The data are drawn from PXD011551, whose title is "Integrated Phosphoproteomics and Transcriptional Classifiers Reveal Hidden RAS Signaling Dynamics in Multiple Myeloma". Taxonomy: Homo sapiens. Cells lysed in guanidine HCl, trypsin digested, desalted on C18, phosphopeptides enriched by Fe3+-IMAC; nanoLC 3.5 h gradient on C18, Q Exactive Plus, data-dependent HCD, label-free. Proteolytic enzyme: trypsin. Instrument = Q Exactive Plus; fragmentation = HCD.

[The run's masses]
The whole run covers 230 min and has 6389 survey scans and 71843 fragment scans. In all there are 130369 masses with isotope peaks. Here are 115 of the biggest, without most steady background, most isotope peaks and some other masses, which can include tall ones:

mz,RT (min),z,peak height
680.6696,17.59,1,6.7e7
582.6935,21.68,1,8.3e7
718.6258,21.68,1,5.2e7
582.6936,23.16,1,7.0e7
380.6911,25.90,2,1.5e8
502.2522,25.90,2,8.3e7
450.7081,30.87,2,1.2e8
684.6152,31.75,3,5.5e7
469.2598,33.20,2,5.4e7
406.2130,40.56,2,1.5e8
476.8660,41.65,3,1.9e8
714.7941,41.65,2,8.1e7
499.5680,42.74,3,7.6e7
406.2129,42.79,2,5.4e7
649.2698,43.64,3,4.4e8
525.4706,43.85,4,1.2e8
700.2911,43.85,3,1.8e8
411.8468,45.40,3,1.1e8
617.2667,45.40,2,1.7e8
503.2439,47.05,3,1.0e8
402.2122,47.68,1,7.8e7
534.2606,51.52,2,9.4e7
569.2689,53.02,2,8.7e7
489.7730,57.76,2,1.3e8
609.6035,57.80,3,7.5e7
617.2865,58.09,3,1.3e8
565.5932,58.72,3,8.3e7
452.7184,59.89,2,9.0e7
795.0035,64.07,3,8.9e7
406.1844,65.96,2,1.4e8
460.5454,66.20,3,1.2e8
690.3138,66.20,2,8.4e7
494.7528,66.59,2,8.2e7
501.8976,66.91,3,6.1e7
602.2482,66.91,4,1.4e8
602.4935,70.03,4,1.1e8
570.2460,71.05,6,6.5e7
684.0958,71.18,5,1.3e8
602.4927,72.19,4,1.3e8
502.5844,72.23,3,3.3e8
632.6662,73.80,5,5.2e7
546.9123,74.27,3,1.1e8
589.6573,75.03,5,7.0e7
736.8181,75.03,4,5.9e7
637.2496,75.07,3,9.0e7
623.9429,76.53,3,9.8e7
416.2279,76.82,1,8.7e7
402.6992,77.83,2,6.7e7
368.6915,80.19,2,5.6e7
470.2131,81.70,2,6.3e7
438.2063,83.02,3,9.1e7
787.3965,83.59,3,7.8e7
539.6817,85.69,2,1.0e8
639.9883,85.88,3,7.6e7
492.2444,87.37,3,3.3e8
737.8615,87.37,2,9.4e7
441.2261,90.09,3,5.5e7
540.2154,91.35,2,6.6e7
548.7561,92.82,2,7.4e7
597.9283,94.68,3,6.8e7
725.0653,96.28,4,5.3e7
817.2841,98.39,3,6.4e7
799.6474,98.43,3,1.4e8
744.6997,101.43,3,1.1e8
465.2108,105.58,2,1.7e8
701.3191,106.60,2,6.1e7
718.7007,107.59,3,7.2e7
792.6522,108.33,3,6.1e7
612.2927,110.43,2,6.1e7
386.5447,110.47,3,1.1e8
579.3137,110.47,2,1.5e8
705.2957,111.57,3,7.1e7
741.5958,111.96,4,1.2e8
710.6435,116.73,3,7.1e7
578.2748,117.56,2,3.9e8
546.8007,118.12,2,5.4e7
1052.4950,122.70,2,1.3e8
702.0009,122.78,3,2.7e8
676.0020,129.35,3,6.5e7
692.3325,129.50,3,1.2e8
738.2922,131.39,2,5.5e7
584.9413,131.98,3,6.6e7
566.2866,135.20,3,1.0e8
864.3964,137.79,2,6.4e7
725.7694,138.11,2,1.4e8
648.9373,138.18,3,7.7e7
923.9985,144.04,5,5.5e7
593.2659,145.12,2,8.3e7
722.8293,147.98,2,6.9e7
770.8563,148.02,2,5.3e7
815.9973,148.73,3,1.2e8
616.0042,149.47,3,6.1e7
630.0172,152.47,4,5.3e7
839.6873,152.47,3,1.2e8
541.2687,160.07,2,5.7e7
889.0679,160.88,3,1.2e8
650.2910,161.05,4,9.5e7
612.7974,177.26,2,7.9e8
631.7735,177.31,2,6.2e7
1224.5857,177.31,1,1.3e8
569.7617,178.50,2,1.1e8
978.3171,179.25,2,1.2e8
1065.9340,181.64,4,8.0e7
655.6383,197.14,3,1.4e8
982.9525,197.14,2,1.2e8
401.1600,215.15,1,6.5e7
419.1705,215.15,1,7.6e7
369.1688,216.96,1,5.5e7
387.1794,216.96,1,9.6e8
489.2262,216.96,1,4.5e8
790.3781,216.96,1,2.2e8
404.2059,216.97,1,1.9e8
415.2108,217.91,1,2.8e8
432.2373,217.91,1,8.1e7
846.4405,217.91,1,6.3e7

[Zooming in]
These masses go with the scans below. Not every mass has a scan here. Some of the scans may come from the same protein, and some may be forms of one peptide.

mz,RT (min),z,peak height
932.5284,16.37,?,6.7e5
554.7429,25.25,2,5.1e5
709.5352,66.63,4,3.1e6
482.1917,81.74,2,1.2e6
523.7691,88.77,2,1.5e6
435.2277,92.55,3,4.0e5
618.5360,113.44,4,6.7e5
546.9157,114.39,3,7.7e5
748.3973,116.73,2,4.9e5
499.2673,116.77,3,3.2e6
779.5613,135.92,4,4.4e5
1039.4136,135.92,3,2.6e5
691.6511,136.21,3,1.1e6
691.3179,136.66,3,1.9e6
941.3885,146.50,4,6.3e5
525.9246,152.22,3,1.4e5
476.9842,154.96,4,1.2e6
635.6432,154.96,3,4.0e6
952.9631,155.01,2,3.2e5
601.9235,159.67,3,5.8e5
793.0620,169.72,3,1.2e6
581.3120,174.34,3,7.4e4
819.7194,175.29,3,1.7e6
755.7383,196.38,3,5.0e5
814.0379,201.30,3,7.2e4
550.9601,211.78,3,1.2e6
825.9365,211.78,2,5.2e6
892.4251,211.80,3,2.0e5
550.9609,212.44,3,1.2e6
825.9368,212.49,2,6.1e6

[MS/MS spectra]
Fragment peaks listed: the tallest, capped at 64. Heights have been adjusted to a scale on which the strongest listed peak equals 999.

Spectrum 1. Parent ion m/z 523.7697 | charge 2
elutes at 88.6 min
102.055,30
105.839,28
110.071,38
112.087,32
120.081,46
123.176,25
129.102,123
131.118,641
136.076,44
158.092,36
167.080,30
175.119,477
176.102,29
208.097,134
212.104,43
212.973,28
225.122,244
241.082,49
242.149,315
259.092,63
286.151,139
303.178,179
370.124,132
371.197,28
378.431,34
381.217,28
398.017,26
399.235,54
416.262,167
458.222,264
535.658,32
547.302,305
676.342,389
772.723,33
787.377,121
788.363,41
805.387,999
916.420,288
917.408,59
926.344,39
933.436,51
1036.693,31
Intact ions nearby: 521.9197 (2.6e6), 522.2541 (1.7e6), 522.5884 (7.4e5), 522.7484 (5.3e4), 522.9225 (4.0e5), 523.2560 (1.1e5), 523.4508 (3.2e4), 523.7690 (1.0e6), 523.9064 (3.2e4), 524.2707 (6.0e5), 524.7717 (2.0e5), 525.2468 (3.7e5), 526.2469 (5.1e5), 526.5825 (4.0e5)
Assigned peaks: y1+ (175.119), y2+ (303.178), y3+ (416.262), y4+ (547.302), y5+ (676.342), y6+ (805.387), y7+ (933.436), b2+ (242.149), b3+ (371.197), y1-NH3+ (158.092), y2-NH3+ (286.151), y3-NH3+ (399.235), y6-H2O+ (787.377), y6-NH3+ (788.363), y7-NH3+ (916.420), y7-H2O++ (458.222), b2-NH3+ (225.122), internal-EE-H2O (241.082), internal-EE (259.092), E immonium (102.055), R-NH3 immonium (112.087)
Possible sequences:
* LQEEMLQR, very strong

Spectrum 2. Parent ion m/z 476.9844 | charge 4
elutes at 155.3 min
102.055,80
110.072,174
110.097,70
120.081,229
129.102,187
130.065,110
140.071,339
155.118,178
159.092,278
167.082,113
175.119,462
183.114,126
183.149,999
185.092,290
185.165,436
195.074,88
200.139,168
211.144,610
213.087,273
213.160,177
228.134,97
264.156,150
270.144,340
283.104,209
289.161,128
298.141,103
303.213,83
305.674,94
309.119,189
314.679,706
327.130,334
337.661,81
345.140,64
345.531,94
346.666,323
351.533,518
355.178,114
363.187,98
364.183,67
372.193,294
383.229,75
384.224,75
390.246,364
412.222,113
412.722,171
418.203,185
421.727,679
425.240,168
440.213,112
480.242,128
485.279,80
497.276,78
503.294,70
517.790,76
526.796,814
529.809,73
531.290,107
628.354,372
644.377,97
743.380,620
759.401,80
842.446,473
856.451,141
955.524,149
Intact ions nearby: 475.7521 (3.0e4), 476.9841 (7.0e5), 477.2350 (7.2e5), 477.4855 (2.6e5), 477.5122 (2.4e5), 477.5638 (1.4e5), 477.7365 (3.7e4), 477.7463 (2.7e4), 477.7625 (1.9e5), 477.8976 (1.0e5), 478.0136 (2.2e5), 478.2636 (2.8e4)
Assigned peaks: y1+ (175.119), y2+ (303.213), y3+ (390.246), y4++ (264.156), y5+ (628.354), y5++ (314.679), y6+ (743.380), y6++ (372.193), y7+ (842.446), y7++ (421.727), y8+ (955.524), y9++ (526.796), y9+++ (351.533), b3+ (345.140), y5-H2O++ (305.674), y6-H2O++ (363.187), y7-H2O++ (412.722), y9-H2O++ (517.790), b2-H2O+ (213.087), b3-H2O+ (327.130), b4-H2O+ (440.213), a1+ (102.055), internal-LP-CO (183.149), internal-LV-CO (185.165), internal-NL-CO (200.139), internal-LP (211.144), internal-LV (213.160), internal-NL (228.134), internal-PLVD (425.240), H immonium (110.072)
Possible sequences:
* ETNLDS[Phospho]LPLVDTHSKR, strong
* ET[Phospho]NLDSLPLVDTHSKR, very weak

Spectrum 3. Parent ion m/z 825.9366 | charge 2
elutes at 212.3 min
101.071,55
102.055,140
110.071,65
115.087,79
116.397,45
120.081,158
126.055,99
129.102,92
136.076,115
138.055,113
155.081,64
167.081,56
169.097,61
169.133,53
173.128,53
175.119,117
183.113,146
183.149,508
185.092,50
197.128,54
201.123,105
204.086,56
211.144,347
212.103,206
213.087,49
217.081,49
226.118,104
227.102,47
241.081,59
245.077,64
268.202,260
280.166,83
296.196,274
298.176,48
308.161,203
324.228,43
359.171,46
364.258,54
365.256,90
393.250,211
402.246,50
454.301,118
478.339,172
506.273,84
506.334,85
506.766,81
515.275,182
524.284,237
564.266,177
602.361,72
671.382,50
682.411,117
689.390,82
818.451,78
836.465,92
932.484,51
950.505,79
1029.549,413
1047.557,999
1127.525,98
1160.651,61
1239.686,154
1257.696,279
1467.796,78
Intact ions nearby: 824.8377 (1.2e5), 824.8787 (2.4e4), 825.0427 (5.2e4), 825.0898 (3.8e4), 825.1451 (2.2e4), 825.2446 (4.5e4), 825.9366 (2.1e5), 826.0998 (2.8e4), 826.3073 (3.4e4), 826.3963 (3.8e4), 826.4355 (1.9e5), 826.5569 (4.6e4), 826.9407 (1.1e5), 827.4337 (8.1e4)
Assigned peaks: y1+ (175.119), y3+ (402.246), y5+ (602.361), y6+ (689.390), y7+ (836.465), y8+ (950.505), y9+ (1047.557), y9++ (524.284), y10+ (1160.651), y11+ (1257.696), y6-H2O+ (671.382), y7-H2O+ (818.451), y9-H2O+ (1029.549), y9-H2O++ (515.275), y11-H2O+ (1239.686), b2-H3PO4+ (183.113), b3-H3PO4+ (296.196), b4-H3PO4+ (393.250), b5-H3PO4+ (506.334), internal-SL-CO (173.128), internal-LP-CO (183.149), internal-SL (201.123), internal-LP (211.144), internal-PN (212.103), internal-LPL (324.228), internal-PNF (359.171), F immonium (120.081)
Possible sequences:
* IS[Phospho]LPLPNFSSLNLR, very strong

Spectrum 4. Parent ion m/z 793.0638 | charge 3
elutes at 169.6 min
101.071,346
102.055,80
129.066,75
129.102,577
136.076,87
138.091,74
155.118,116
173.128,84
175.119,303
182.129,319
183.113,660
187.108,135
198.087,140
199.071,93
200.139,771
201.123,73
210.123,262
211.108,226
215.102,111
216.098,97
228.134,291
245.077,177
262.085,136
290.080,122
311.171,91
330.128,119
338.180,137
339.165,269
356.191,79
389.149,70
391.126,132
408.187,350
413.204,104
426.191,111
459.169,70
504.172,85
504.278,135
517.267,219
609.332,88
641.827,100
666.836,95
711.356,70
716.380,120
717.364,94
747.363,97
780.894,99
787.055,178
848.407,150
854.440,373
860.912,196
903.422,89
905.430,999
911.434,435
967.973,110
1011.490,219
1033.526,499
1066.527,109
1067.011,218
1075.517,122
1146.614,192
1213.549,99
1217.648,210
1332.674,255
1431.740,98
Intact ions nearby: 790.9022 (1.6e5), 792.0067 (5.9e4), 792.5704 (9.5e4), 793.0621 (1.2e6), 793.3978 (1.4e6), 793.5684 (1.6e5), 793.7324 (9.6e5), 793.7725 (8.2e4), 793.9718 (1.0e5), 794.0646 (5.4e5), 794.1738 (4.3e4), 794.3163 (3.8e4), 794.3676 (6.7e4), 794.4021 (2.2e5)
Assigned peaks: y1+ (175.119), y4+ (504.278), y6+ (747.363), y7+ (848.407), y8+ (905.430), y9+ (1033.526), y9++ (517.267), y10+ (1146.614), y11+ (1217.648), y11++ (609.332), y12+ (1332.674), y12++ (666.836), y13+ (1431.740), y13++ (716.380), y14++ (780.894), y15++ (860.912), y16++ (911.434), y17++ (967.973), y18++ (1011.490), y19++ (1075.517), b2+ (228.134), b3+ (356.191), y19-H2O++ (1066.527), y19-NH3++ (1067.011), b2-H2O+ (210.123), b2-NH3+ (211.108), b3-H2O+ (338.180), b3-NH3+ (339.165), b11-H2O+ (1213.549), a1+ (101.071), a2+ (200.139), precursor-H2O+++ (787.055), internal-SL-CO (173.128), internal-SL-H2O (183.113), internal-VD-CO (187.108), internal-QS-H2O (198.087), internal-SL (201.123), internal-VD (215.102), internal-QS (216.098), internal-TC[Carbamidomethyl] (262.085), internal-C[Carbamidomethyl]E (290.080), internal-C[Carbamidomethyl]EV (389.149), internal-TC[Carbamidomethyl]E (391.126), internal-C[Carbamidomethyl]EVD (504.172), E immonium (102.055)
Possible sequences:
* QVQSLTC[Carbamidomethyl]EVDALKGTNESLER, very strong

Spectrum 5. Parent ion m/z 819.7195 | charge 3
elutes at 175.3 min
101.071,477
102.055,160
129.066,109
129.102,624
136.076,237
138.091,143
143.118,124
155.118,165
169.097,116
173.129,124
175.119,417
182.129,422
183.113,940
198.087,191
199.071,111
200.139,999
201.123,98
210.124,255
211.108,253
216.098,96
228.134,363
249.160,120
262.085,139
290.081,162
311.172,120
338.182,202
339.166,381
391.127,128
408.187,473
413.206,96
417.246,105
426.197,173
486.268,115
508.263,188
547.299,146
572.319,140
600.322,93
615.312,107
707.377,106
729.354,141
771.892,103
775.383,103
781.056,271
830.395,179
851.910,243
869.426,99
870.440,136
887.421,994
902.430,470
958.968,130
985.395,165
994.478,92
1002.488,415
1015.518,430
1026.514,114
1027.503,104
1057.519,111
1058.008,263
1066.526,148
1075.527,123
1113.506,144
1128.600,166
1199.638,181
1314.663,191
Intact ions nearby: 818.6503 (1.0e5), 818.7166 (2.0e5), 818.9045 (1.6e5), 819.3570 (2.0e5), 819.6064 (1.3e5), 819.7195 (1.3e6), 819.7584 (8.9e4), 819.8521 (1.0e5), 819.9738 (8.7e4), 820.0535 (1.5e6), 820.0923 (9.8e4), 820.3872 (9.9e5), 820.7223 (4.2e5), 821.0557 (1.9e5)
Relative to scan 4, this peptide measures about 79.97 Da heavier. Shared peaks include scan 4's b2+ and y1+. Moved by the same mass: scan 4's y8+ to 985.395.
Assigned peaks: y1+ (175.119), y3+ (417.246), y8+ (985.395), b2+ (228.134), y4-H3PO4+ (486.268), y5-H3PO4+ (615.312), y6-H3PO4+ (729.354), y7-H3PO4+ (830.395), y8-H3PO4+ (887.421), y9-H3PO4+ (1015.518), y9-H3PO4++ (508.263), y10-H3PO4+ (1128.600), y11-H3PO4+ (1199.638), y11-H3PO4++ (600.322), y12-H3PO4+ (1314.663), y13-H3PO4++ (707.377), y14-H3PO4++ (771.892), y15-H3PO4++ (851.910), y16-H3PO4++ (902.430), y17-H3PO4++ (958.968), y18-H3PO4++ (1002.488), y19-H3PO4++ (1066.526), b2-H2O+ (210.124), b2-NH3+ (211.108), b3-H2O+ (338.182), b3-NH3+ (339.166), b4-NH3+ (426.197), a1+ (101.071), a2+ (200.139), internal-SL-CO (173.129), internal-SL-H2O (183.113), internal-QS-H2O (198.087), internal-SL (201.123), internal-QS (216.098), internal-TC[Carbamidomethyl] (262.085), internal-C[Carbamidomethyl]E (290.081), internal-TC[Carbamidomethyl]E (391.127), E immonium (102.055)
Possible sequences:
* QVQSLTC[Carbamidomethyl]EVDALKGTNES[Phospho]LER, very strong

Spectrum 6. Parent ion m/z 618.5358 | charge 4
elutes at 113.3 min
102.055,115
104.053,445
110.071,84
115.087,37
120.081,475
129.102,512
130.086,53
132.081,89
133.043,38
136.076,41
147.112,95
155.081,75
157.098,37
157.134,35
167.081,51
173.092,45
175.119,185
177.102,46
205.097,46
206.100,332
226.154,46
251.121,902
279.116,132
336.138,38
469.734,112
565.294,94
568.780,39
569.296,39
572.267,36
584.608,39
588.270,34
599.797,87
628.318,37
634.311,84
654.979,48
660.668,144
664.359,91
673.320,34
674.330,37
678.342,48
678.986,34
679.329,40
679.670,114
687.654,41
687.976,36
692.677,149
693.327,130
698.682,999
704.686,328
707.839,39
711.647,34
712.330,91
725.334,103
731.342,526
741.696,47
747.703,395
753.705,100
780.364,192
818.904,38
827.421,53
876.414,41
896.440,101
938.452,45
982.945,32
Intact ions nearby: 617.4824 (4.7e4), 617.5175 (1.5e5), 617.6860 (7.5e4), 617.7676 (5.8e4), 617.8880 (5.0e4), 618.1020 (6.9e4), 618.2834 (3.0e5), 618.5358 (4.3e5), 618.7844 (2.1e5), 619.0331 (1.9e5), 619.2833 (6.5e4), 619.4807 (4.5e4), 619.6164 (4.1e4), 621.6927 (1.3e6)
Assigned peaks: y1+ (175.119), y5+ (565.294), y6+ (664.359), y7+ (827.421), y15++ (876.414), y15+++ (584.608), y19+++ (693.327), y20+++ (712.330), y21+++ (731.342), y22+++ (780.364), b2+ (279.116), b3+ (336.138), y8-H3PO4+ (896.440), a2+ (251.121), internal-GP (155.081), internal-TA (173.092), internal-FG-CO (177.102), internal-FG (205.097), M immonium (104.053), F immonium (120.081), Y immonium (136.076)
Possible sequences:
* MFGGPGTASRPSSSRS[Phospho]YVTTSTR with an M+1 precursor, very weak
* MFGGPGTASRPSSS[Phospho]RSYVTTSTR with an M+1 precursor, very weak
* MFGGPGTASRPS[Phospho]SSRSYVTTSTR with an M+1 precursor, very weak
* MFGGPGTASRPSSSRSY[Phospho]VTTSTR with an M+1 precursor, very weak

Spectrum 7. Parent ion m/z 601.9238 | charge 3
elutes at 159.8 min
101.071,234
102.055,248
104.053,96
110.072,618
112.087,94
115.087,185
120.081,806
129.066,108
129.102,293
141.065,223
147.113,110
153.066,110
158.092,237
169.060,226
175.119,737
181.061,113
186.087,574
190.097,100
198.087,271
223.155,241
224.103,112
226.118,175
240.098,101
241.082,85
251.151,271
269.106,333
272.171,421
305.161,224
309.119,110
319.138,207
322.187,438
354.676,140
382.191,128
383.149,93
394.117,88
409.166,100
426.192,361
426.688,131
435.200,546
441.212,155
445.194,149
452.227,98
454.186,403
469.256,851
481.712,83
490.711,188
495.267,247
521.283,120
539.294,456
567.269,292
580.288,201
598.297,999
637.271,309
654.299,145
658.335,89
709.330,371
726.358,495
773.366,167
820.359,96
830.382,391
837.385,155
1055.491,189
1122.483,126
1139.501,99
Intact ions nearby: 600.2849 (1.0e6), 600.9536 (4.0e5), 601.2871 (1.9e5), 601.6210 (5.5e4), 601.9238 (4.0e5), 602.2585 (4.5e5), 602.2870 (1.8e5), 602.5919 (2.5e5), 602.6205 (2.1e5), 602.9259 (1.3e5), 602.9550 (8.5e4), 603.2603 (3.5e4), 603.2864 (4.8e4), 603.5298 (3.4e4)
Assigned peaks: y1+ (175.119), y2+ (322.187), y3+ (469.256), y4+ (598.297), y5+ (726.358), b2+ (186.087), b4+ (454.186), b5+ (567.269), b6+ (654.299), y2-NH3+ (305.161), y3-NH3+ (452.227), y4-H2O+ (580.288), y5-NH3+ (709.330), y5-H2O++ (354.676), y6-NH3+ (837.385), y9-H3PO4+ (1139.501), b2-NH3+ (169.060), b6-NH3+ (637.271), b6-NH3++ (319.138), b8-H3PO4++ (426.688), b9-H3PO4++ (490.711), a2+ (158.092), a4+ (426.192), internal-HI-CO (223.155), internal-HI (251.151), internal-MH (269.106), internal-MHI (382.191), internal-NMH (383.149), Q immonium (101.071), E immonium (102.055), M immonium (104.053), H immonium (110.072), R-NH3 immonium (112.087), F immonium (120.081)
Possible sequences:
* ANMHISES[Phospho]QQEFFR, strong
* ANMHIS[Phospho]ESQQEFFR, very weak

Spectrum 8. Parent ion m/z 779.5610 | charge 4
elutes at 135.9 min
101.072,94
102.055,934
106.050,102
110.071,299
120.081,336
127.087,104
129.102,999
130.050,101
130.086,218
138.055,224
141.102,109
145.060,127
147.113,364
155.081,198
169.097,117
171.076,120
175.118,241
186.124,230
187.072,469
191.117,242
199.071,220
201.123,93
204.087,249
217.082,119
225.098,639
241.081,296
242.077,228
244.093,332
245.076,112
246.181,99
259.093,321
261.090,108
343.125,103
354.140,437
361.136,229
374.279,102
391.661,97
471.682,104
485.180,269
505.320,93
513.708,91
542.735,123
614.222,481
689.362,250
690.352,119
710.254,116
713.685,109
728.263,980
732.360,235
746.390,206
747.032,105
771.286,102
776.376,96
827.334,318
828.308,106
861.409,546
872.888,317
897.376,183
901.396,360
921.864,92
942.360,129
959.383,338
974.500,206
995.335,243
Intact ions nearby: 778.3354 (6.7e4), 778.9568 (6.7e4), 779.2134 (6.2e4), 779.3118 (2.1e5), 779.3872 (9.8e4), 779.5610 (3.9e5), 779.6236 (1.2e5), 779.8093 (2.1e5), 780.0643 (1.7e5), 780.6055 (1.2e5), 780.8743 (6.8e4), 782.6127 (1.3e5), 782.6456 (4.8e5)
Assigned peaks: y1+ (147.113), y2+ (246.181), y3+ (374.279), y4+ (505.320), y8+ (959.383), y16++ (921.864), b2+ (225.098), b3+ (354.140), b4+ (485.180), b5+ (614.222), b6+ (728.263), b7+ (827.334), b8+ (942.360), b8++ (471.682), y1-H2O+ (129.102), y1-NH3+ (130.086), y6-H3PO4+ (689.362), y8-H3PO4+ (861.409), y9-H3PO4+ (974.500), y16-H3PO4++ (872.888), y17-H3PO4++ (901.396), b6-H2O+ (710.254), internal-GP-CO (127.087), internal-PA-CO (141.102), internal-SG (145.060), internal-GP (155.081), internal-PA (169.097), internal-GE (187.072), internal-ED-CO (217.082), internal-EN (244.093), internal-ED (245.076), internal-EM (261.090), E immonium (102.055), H immonium (110.071)
Possible sequences:
* SHEMENVDSGEGPANEDEDIGDDS[Phospho]MKVK with an M+1 precursor, very strong

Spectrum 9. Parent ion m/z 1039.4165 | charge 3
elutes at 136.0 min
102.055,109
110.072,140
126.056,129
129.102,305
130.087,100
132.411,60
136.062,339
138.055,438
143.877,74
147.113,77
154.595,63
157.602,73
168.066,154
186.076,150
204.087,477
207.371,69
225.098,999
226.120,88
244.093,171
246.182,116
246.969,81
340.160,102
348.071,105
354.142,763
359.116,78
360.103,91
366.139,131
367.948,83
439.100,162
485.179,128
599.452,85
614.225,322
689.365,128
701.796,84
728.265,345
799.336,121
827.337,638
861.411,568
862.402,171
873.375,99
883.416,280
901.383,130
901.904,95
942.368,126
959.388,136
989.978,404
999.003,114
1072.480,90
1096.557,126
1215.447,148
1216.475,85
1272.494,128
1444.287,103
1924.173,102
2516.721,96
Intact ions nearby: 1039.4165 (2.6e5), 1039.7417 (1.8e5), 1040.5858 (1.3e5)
Assigned peaks: y1+ (147.113), y2+ (246.182), y8+ (959.388), y9+ (1072.480), b2+ (225.098), b3+ (354.142), b4+ (485.179), b5+ (614.225), b6+ (728.265), b7+ (827.337), b8+ (942.368), b11+ (1215.447), b12+ (1272.494), y1-H2O+ (129.102), y1-NH3+ (130.087), y6-H3PO4+ (689.365), y8-H3PO4+ (861.411), y17-H3PO4++ (901.383), a7+ (799.336), internal-GPA (226.120), internal-EN (244.093), internal-GPAN (340.160), internal-DED (360.103), E immonium (102.055), H immonium (110.072)
Possible sequences:
* SHEMENVDSGEGPANEDEDIGDDS[Phospho]MKVK with an M+2 precursor, strong
* SHEMENVDSGEGPAN[Deamidated]EDEDIGDDS[Phospho]MKVK with an M+1 precursor, very weak

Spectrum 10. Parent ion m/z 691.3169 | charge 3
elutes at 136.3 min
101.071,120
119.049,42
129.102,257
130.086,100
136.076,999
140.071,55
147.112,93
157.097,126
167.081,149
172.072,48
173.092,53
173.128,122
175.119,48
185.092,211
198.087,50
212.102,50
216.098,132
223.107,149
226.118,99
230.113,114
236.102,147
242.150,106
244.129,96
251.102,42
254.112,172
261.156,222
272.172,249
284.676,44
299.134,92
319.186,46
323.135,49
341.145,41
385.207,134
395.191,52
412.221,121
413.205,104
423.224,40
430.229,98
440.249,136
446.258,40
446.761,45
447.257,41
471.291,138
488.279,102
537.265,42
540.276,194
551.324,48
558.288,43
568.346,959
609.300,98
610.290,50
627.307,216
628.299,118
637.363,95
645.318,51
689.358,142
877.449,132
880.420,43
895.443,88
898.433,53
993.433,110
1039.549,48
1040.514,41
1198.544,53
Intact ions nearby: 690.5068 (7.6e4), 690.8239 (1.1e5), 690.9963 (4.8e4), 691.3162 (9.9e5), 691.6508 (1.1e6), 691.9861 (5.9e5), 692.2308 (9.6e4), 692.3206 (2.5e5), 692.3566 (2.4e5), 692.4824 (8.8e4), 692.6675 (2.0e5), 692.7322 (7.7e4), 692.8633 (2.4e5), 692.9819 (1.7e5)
Assigned peaks: y1+ (147.112), y2+ (261.156), y4+ (471.291), y5+ (568.346), y5++ (284.676), y9+ (993.433), b2+ (230.113), b4+ (430.229), b5+ (558.288), b6+ (645.318), y1-H2O+ (129.102), y1-NH3+ (130.086), y2-NH3+ (244.129), y5-NH3+ (551.324), y6-H3PO4+ (637.363), y6-H3PO4++ (319.186), b2-H2O+ (212.102), b3-H2O+ (299.134), b4-H2O+ (412.221), b4-NH3+ (413.205), b5-H2O+ (540.276), b6-H2O+ (627.307), b6-NH3+ (628.299), b9-H2O+ (898.433), a1+ (101.071), internal-SP-CO (157.097), internal-SP-H2O (167.081), internal-GN (172.072), internal-SP (185.092), internal-QS-H2O (198.087), internal-QS (216.098), internal-SY-CO (223.107), internal-IQ (242.150), internal-SY (251.102), Y immonium (136.076)
Possible sequences:
* QTSIQSPSSYGNSS[Phospho]PPLNK, strong

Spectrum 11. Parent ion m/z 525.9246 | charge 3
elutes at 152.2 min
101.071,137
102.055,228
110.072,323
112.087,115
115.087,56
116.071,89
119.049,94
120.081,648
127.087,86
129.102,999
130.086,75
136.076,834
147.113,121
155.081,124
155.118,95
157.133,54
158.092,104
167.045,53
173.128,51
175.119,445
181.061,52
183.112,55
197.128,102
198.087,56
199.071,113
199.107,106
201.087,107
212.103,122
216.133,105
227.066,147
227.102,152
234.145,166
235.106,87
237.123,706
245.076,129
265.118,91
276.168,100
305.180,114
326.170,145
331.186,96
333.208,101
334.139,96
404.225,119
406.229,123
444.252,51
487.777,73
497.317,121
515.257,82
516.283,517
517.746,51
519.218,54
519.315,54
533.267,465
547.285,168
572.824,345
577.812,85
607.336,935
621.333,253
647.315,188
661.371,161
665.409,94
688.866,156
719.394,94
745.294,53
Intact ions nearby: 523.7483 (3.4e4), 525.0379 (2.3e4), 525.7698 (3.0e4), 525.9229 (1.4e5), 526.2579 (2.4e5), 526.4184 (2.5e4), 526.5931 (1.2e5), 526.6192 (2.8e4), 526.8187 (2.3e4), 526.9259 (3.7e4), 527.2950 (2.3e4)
Assigned peaks: y1+ (175.119), y5+ (547.285), y8++ (444.252), y9++ (487.777), y10++ (516.283), y11++ (572.824), b2+ (265.118), y1-NH3+ (158.092), y12-H3PO4++ (607.336), y12-H2O++ (647.315), y13-H3PO4++ (688.866), b3-H3PO4+ (334.139), a2+ (237.123), R-NH3 immonium (112.087), Y immonium (136.076)
Possible sequences:
* TYS[Phospho]LGSALRPSTSR, very strong

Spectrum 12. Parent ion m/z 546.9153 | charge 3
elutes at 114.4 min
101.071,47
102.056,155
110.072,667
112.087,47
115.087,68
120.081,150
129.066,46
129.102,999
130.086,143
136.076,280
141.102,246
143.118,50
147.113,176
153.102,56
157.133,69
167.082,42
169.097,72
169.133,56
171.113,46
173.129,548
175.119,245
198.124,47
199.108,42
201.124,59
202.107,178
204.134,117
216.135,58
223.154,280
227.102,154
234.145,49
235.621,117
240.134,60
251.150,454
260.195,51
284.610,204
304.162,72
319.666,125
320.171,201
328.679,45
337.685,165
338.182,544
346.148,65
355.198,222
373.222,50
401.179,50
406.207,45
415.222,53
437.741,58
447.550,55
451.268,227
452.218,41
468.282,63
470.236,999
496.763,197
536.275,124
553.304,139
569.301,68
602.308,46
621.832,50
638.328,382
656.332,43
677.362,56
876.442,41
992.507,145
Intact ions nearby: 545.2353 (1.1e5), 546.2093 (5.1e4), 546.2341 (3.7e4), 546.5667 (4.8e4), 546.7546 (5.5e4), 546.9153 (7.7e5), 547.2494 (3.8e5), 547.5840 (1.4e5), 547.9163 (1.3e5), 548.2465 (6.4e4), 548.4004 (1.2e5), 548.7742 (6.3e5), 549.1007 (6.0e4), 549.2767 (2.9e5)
Assigned peaks: y1+ (175.119), y2+ (304.162), y4++ (284.610), b2+ (201.124), b3+ (338.182), b4+ (451.268), b6+ (677.362), y4-H3PO4+ (470.236), y4-H3PO4++ (235.621), y5-H3PO4+ (569.301), b3-H2O+ (320.171), b8-H3PO4++ (437.741), a2+ (173.129), internal-PE-CO (199.108), internal-IH-CO (223.154), internal-PE (227.102), internal-IH (251.150), internal-PEK (355.198), internal-LPEK (468.282), E immonium (102.056), H immonium (110.072), R-NH3 immonium (112.087)
Possible sequences:
* SIHLPEKS[Phospho]VPS[Phospho]ER, very strong

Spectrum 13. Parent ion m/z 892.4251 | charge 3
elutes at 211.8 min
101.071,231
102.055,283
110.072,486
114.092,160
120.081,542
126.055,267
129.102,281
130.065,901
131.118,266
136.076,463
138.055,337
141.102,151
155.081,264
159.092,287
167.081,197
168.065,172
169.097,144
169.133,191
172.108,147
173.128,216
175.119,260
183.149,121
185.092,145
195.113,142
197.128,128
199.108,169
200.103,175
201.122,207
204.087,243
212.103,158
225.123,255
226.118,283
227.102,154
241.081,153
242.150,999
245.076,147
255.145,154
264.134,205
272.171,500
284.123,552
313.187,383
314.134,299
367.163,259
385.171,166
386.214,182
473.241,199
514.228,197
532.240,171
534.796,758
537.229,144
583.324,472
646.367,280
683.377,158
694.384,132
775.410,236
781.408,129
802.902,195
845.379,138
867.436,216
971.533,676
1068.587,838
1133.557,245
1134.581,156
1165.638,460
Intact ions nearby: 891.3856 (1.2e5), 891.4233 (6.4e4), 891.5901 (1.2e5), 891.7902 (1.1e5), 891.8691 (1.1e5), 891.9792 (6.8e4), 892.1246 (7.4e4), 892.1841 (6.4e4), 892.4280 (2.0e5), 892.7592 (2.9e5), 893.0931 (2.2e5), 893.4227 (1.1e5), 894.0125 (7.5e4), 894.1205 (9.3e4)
Assigned peaks: y1+ (175.119), y2+ (272.171), y3+ (386.214), y5+ (646.367), y6+ (775.410), y8+ (971.533), y9+ (1068.587), y9++ (534.796), y10+ (1165.638), y10++ (583.324), b2+ (242.150), b3+ (313.187), y2-NH3+ (255.145), y15-H3PO4++ (867.436), b2-NH3+ (225.123), internal-AP-CO (141.102), internal-PG (155.081), internal-AP (169.097), internal-PV-CO (169.133), internal-QA-CO (172.108), internal-PP (195.113), internal-PV (197.128), internal-PT (199.108), internal-QA (200.103), internal-NP (212.103), internal-APG (226.118), internal-PGE (284.123), internal-PTD (314.134), internal-PGET (385.171), internal-PVEF (473.241), internal-PGETF (532.240), internal-PPVEFL (683.377), Q immonium (101.071), E immonium (102.055), F immonium (120.081), W immonium (159.092)
Possible sequences:
* IQAPGETFPTDWS[Phospho]PPPVEFLNPR, strong
* IQAPGETFPT[Phospho]DWSPPPVEFLNPR, very weak

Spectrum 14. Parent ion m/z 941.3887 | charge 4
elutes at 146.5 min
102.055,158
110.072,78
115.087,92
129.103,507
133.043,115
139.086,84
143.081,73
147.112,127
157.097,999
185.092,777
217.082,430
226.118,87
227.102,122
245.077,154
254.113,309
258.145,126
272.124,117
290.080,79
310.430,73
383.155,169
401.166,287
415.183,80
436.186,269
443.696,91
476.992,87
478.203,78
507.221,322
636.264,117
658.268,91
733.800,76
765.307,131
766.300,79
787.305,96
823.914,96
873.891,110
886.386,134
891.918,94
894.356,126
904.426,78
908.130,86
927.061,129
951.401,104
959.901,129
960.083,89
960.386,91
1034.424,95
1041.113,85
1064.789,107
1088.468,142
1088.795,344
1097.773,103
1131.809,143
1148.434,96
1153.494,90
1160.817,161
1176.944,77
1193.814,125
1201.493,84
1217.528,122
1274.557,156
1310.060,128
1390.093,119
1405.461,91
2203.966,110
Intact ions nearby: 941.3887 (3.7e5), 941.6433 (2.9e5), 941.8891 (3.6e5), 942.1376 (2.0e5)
Assigned peaks: y1+ (147.112), y3+ (436.186), y4+ (507.221), y4++ (254.113), y5+ (636.264), y6+ (765.307), y6++ (383.155), y7+ (894.356), b2+ (185.092), b3+ (272.124), b4+ (401.166), b7+ (658.268), b8+ (787.305), b9+ (886.386), y1-H2O+ (129.103), y2-H2O+ (258.145), y17-H3PO4++ (959.901), y19-H3PO4++ (1088.468), y21-H3PO4++ (1217.528), a2+ (157.097), internal-AA-CO (115.087), internal-AA (143.081), internal-SE (217.082), internal-PQ (226.118), internal-EP (227.102), internal-DE (245.077), internal-C[Carbamidomethyl]E (290.080), internal-ADEV (415.183), E immonium (102.055), C(cam) immonium (133.043)
Possible sequences:
* SPSEAADEVC[Carbamidomethyl]ALEEKEPQKNESSNAS[Phospho]EEEAC[Carbamidomethyl]EK with an M+1 precursor, moderate
* SPSEAADEVC[Carbamidomethyl]ALEEKEPQKNESS[Phospho]NASEEEAC[Carbamidomethyl]EK with an M+1 precursor, very weak
* SPSEAADEVC[Carbamidomethyl]ALEEKEPQKNES[Phospho]SNASEEEAC[Carbamidomethyl]EK with an M+1 precursor, very weak

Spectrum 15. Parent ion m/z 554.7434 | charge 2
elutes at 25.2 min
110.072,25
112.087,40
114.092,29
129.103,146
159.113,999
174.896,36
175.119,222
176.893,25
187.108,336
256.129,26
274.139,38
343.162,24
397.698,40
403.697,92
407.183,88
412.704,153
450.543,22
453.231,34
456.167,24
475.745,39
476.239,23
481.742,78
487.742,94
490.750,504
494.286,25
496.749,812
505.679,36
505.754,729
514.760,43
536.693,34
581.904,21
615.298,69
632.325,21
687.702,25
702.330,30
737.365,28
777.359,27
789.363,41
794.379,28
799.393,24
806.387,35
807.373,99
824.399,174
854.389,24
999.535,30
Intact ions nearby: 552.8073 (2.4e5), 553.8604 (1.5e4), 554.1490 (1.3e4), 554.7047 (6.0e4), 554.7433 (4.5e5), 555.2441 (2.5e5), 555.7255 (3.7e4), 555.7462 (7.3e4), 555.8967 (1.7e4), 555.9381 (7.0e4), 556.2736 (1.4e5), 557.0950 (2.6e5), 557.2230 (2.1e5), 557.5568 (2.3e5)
Assigned peaks: y1+ (175.119), y3+ (494.286), b2+ (187.108), b3+ (274.139), y6-H3PO4+ (737.365), y7-H3PO4+ (824.399), y7-H3PO4++ (412.704), b3-H2O+ (256.129), b4-H2O+ (343.162), a2+ (159.113), precursor-H3PO4++ (505.754), R-NH3 immonium (112.087)
Possible sequences:
* SVSSSS[Phospho]YRR, very weak
* SVSSS[Phospho]SYRR, very weak
* SVSS[Phospho]SSYRR, very weak

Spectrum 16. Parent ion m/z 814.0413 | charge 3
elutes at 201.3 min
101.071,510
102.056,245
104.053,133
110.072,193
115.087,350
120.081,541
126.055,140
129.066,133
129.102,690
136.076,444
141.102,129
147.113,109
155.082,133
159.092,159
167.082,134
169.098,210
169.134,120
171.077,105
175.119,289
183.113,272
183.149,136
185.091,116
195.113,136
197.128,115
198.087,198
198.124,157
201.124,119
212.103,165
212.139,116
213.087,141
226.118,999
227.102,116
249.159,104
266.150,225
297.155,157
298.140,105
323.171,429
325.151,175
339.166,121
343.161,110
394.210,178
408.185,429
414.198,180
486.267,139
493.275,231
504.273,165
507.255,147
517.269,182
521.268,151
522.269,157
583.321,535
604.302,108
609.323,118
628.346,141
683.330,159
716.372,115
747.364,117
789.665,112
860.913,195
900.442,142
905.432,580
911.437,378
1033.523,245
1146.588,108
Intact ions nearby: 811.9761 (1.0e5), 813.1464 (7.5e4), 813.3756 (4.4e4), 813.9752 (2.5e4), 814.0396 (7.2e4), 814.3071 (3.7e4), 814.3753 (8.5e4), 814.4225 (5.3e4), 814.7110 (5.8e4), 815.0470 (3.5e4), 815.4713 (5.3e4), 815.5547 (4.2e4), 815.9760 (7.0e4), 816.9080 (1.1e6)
Against scan 4, the neutral mass is about 62.93 Da heavier. The peaks in common include scan 4's y6+, y8+, y9+, y9++, y11++, y13++, y15++ and y16++.
Assigned peaks: y1+ (175.119), y4+ (504.273), y6+ (747.364), y8+ (905.432), y9+ (1033.523), y9++ (517.269), y11++ (609.323), y13++ (716.372), y15++ (860.913), y16++ (911.437), b3+ (339.166), y4-H2O+ (486.267), b4-H3PO4+ (408.185), b5-H3PO4+ (521.268), a2+ (183.113), Q immonium (101.071), E immonium (102.056)
Possible sequences:
* [Gln->pyro-Glu]-QVQS[Phospho]LTC[Carbamidomethyl]EVDALKGTNESLER, very strong

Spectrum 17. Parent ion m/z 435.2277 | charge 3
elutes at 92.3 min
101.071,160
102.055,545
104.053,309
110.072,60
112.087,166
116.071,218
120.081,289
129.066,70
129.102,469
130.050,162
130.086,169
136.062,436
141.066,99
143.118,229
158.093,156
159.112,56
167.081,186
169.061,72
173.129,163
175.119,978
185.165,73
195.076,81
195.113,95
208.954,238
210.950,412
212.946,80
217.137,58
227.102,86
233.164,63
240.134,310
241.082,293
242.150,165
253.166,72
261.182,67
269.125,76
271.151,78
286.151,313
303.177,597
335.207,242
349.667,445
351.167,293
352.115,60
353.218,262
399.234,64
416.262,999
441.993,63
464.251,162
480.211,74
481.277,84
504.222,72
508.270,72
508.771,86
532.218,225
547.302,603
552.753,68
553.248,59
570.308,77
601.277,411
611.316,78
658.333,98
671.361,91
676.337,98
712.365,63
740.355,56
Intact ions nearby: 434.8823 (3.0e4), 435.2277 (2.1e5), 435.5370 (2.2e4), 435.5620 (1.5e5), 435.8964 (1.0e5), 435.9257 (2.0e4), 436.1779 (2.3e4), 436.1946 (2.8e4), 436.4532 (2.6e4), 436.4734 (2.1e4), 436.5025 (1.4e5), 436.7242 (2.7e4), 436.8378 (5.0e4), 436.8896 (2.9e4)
Against scan 1, the neutral mass is about 257.14 Da heavier. Shared peaks include that scan's y1+, y2+, y3+ and y4+.
Assigned peaks: y1+ (175.119), y2+ (303.177), y3+ (416.262), y4+ (547.302), y1-NH3+ (158.093), y2-NH3+ (286.151), y3-NH3+ (399.234), y5-H2O+ (658.333), b2-H2O+ (240.134), b3-H2O+ (353.218), b4-H2O+ (481.277), a1+ (102.055), internal-LQ (242.150), Q immonium (101.071), M immonium (104.053), R-NH3 immonium (112.087)
Possible sequences:
* EKLQEEMLQR, very strong

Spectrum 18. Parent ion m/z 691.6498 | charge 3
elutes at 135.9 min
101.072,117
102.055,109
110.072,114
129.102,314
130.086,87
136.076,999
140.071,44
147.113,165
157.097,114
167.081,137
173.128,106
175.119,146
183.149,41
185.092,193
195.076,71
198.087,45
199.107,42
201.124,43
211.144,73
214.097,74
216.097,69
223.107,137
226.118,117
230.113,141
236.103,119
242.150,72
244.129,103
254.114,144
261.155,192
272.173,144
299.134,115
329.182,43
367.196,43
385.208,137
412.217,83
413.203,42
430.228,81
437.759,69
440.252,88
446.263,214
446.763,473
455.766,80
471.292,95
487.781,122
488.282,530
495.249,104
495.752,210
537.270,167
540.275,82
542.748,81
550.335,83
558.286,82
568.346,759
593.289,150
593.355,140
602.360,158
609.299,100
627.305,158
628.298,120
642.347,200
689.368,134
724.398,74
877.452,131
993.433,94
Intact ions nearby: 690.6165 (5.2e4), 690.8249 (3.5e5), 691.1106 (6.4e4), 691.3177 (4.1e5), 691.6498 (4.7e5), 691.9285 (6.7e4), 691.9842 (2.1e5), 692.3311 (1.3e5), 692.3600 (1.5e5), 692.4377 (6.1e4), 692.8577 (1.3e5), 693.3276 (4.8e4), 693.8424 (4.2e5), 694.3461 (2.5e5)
Assigned peaks: y1+ (147.113), y2+ (261.155), y4+ (471.292), y5+ (568.346), y9+ (993.433), b2+ (230.113), b4+ (430.228), b5+ (558.286), y1-H2O+ (129.102), y1-NH3+ (130.086), y2-NH3+ (244.129), y7-H3PO4+ (724.398), b3-H2O+ (299.134), b4-H2O+ (412.217), b4-NH3+ (413.203), b5-H2O+ (540.275), b6-H2O+ (627.305), b6-NH3+ (628.298), a1+ (101.072), internal-SIQ (329.182), Y immonium (136.076)
Possible sequences:
* QTSIQSPSSYGNSS[Phospho]PPLNK with an M+1 precursor, moderate
* QTSIQSPSSYGNS[Phospho]SPPLNK with an M+1 precursor, very weak

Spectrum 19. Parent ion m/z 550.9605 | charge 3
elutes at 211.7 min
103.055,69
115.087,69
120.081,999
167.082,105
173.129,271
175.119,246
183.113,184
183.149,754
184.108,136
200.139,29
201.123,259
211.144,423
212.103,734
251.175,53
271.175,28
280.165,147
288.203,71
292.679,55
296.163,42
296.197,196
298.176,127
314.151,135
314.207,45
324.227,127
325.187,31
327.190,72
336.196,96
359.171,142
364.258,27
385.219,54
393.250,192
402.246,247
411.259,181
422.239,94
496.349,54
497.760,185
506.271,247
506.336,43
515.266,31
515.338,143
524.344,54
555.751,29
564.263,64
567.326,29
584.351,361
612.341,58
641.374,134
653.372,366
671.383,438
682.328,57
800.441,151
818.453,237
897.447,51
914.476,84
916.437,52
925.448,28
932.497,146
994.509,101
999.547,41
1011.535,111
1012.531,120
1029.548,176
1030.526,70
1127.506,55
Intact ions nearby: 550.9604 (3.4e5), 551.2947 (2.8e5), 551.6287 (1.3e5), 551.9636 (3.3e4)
Assigned peaks: y1+ (175.119), y2+ (288.203), y3+ (402.246), y5+ (682.328), y7+ (916.437), y9++ (564.263), b2+ (201.123), b3+ (314.207), b4+ (411.259), b5+ (524.344), y2-NH3+ (271.175), y3-NH3+ (385.219), y5-H3PO4+ (584.351), y5-H3PO4++ (292.679), y6-H3PO4+ (671.383), y6-H3PO4++ (336.196), y7-H3PO4+ (818.453), y8-H3PO4+ (932.497), y9-H3PO4+ (1029.548), y9-NH3++ (555.751), b2-H2O+ (183.113), b3-H2O+ (296.197), b4-H2O+ (393.250), b5-H2O+ (506.336), a2+ (173.129), a5+ (496.349), internal-LP-CO (183.149), internal-PN-CO (184.108), internal-LP (211.144), internal-PN (212.103), internal-SLP-H2O (280.165), internal-SLP (298.176), internal-LPL (324.227), internal-LPN (325.187), internal-PNF (359.171), internal-PLPN (422.239), F immonium (120.081)
Possible sequences:
* ISLPLPNFSS[Phospho]LNLR, very strong

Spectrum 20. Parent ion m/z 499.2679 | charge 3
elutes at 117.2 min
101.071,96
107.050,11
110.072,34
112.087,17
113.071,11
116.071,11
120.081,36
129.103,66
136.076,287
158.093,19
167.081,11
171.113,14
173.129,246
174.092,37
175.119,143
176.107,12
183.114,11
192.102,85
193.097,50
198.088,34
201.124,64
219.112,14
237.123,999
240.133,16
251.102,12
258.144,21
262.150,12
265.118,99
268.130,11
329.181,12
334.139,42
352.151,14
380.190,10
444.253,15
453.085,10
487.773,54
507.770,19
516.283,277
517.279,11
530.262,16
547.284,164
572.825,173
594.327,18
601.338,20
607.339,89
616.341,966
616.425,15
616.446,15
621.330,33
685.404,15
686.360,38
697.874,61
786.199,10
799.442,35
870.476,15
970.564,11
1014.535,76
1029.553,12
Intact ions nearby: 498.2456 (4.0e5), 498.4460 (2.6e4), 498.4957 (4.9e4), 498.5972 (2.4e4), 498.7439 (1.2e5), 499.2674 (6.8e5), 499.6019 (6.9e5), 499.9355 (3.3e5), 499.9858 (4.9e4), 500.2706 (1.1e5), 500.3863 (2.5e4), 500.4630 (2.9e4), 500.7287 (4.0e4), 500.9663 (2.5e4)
Against scan 11, the neutral mass is about 79.97 Da lighter. Recurring here: scan 11's b2+, y1+, y5+, y8++, y9++, y10++ and y11++.
Assigned peaks: y1+ (175.119), y2+ (262.150), y5+ (547.284), y8++ (444.253), y9++ (487.773), y10++ (516.283), y11++ (572.825), y12++ (616.341), y13++ (697.874), b2+ (265.118), b3+ (352.151), y1-NH3+ (158.093), y5-NH3+ (530.262), y6-NH3+ (686.360), y7-NH3+ (799.442), y8-NH3+ (870.476), y10-NH3+ (1014.535), y10-NH3++ (507.770), y12-H2O++ (607.339), b3-H2O+ (334.139), a2+ (237.123), internal-LG (171.113), internal-SL-CO (173.129), internal-SL-H2O (183.114), internal-SL (201.124), internal-SLG-H2O (240.133), internal-YS (251.102), internal-SLG (258.144), internal-LGSA (329.181), R-NH3 immonium (112.087), Y immonium (136.076)
Possible sequences:
* TYSLGSALRPSTSR, very strong

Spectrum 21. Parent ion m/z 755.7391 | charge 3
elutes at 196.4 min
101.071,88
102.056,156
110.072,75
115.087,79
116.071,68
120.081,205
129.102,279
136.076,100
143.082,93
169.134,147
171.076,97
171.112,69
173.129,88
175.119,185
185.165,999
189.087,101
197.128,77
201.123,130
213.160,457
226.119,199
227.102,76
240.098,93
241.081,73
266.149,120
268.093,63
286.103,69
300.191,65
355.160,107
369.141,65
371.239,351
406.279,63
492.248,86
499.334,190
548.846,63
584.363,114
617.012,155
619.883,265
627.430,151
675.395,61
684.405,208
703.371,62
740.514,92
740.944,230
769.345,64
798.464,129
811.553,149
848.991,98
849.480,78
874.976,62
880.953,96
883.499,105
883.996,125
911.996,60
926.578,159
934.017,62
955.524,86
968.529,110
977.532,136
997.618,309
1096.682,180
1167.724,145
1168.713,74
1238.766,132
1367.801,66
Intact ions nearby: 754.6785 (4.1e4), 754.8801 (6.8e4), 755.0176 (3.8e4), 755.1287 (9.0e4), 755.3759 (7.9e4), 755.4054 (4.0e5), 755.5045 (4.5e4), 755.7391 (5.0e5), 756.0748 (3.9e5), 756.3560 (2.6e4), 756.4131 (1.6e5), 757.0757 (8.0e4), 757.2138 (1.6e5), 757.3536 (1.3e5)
Assigned peaks: nothing assigned
Possible sequences: no peptide assigned

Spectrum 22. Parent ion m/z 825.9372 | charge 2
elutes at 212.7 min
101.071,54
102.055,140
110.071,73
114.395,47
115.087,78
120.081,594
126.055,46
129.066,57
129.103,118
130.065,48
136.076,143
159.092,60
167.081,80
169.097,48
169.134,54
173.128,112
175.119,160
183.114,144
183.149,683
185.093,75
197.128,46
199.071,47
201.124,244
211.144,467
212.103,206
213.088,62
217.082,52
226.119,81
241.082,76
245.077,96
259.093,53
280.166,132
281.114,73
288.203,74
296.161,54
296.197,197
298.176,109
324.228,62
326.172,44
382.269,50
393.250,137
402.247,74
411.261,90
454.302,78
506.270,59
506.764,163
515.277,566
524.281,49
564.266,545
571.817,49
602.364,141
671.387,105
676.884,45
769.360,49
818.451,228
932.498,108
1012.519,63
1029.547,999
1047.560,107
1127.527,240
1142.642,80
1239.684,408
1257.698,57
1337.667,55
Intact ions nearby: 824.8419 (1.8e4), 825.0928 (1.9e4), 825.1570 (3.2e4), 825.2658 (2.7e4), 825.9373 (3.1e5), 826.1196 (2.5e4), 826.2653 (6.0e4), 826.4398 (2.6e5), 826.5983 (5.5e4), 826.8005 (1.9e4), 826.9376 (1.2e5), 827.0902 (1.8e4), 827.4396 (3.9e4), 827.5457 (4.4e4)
Same neutral mass as scan 19, at another charge. A modification may sit on another residue here, which would move the fragments between the two sites. Shared peaks include that scan's b2+, b4+, y1+, y2+, y3+ and y9++.
Assigned peaks: y1+ (175.119), y2+ (288.203), y3+ (402.247), y5+ (602.364), y6+ (769.360), y9+ (1127.527), y9++ (564.266), y11+ (1337.667), b2+ (201.124), b4+ (411.261), y6-H3PO4+ (671.387), y7-H3PO4+ (818.451), y8-H3PO4+ (932.498), y9-H3PO4+ (1029.547), y9-H3PO4++ (515.277), y10-H3PO4+ (1142.642), y10-H3PO4++ (571.817), y11-H3PO4+ (1239.684), y12-H3PO4++ (676.884), b2-H2O+ (183.114), b3-H2O+ (296.197), b4-H2O+ (393.250), a2+ (173.128), internal-LP-CO (183.149), internal-LP (211.144), internal-PN (212.103), internal-SLP-H2O (280.166), internal-SLP (298.176), internal-LPL (324.228), F immonium (120.081)
Possible sequences:
* ISLPLPNFS[Phospho]SLNLR, strong

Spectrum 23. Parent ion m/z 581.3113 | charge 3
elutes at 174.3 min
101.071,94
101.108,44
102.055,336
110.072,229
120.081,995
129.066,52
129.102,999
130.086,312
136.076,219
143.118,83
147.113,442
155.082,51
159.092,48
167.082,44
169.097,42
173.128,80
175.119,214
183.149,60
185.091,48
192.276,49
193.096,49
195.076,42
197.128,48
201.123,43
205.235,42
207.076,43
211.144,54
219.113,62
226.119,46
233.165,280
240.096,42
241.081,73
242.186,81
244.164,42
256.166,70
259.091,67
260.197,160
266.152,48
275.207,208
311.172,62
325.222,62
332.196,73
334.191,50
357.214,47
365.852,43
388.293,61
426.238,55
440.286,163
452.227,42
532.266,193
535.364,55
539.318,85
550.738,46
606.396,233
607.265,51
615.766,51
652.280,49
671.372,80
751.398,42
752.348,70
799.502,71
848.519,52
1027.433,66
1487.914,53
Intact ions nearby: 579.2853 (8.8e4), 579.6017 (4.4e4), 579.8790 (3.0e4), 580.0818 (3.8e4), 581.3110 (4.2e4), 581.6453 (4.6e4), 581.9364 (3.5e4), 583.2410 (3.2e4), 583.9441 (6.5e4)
Assigned peaks: y1+ (147.113), y2+ (275.207), y3+ (388.293), y4+ (535.364), y5+ (606.396), y7+ (848.519), b3+ (357.214), y1-H2O+ (129.102), y1-NH3+ (130.086), b2-NH3+ (211.144), b4-H3PO4+ (426.238), b5-H3PO4+ (539.318), b6-H3PO4++ (334.191), a1+ (101.108), internal-IAF (332.196), Q immonium (101.071), E immonium (102.055), F immonium (120.081)
Possible sequences:
* KVES[Phospho]LQEEIAFLKK, very strong

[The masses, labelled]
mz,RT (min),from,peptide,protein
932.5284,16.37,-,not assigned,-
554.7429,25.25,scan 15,SVSSSS[Phospho]YRR (site uncertain),VIM
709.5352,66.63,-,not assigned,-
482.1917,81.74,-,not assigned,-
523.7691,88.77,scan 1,LQEEMLQR,VIM
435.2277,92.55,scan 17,EKLQEEMLQR,VIM
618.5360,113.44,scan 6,MFGGPGTASRPSSSRS[Phospho]YVTTSTR with an M+1 precursor (only a guess),"VIM, if the peptide is right"
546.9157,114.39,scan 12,SIHLPEKS[Phospho]VPS[Phospho]ER,IKZF3
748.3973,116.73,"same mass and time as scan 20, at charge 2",TYSLGSALRPSTSR,VIM
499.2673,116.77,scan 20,TYSLGSALRPSTSR,VIM
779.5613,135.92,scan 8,SHEMENVDSGEGPANEDEDIGDDS[Phospho]MKVK with an M+1 precursor,IKZF3
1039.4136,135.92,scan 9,SHEMENVDSGEGPANEDEDIGDDS[Phospho]MKVK with an M+2 precursor,IKZF3
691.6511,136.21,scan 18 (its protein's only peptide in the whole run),QTSIQSPSSYGNSS[Phospho]PPLNK with an M+1 precursor (site uncertain),TP63 (rests on one peptide)
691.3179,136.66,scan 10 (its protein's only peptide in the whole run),QTSIQSPSSYGNSS[Phospho]PPLNK,TP63 (rests on one peptide)
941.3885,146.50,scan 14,SPSEAADEVC[Carbamidomethyl]ALEEKEPQKNESSNAS[Phospho]EEEAC[Carbamidomethyl]EK with an M+1 precursor (site uncertain),RANBP3
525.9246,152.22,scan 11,TYS[Phospho]LGSALRPSTSR,VIM
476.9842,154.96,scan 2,ETNLDS[Phospho]LPLVDTHSKR (site uncertain),VIM
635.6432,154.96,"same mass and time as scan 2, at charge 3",ETNLDS[Phospho]LPLVDTHSKR (site uncertain),VIM
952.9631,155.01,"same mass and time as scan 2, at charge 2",ETNLDS[Phospho]LPLVDTHSKR (site uncertain),VIM
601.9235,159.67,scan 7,ANMHISES[Phospho]QQEFFR (site uncertain),C1orf21
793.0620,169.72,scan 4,QVQSLTC[Carbamidomethyl]EVDALKGTNESLER,VIM
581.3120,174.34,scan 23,KVES[Phospho]LQEEIAFLKK,VIM
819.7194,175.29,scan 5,QVQSLTC[Carbamidomethyl]EVDALKGTNES[Phospho]LER,VIM
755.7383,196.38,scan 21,not assigned,-
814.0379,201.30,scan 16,[Gln->pyro-Glu]-QVQS[Phospho]LTC[Carbamidomethyl]EVDALKGTNESLER,VIM
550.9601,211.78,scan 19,ISLPLPNFSS[Phospho]LNLR,VIM
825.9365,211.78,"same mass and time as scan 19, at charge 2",ISLPLPNFSS[Phospho]LNLR,VIM
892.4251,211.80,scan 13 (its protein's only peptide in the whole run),IQAPGETFPTDWS[Phospho]PPPVEFLNPR (site uncertain),FAM178B (rests on one peptide)
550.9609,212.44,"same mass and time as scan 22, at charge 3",ISLPLPNFS[Phospho]SLNLR,VIM
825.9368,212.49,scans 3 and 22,IS[Phospho]LPLPNFSSLNLR,VIM

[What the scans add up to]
- Scans 1, 2, 3, 4, 5, 11, 15, 16, 17, 19, 20, 22 and 23: 8 peptides of Vimentin (VIM, P08670). These scans cover residues 5-13, 37-50, 187-196, 223-236, 322-342 and 411-440 of its 466 residues. Scan 6 may belong here too.
- Scans 8, 9 and 12: 2 peptides of Zinc finger protein Aiolos (IKZF3, Q9UKT9). These scans cover residues 34-61 and 363-375 of its 509 residues.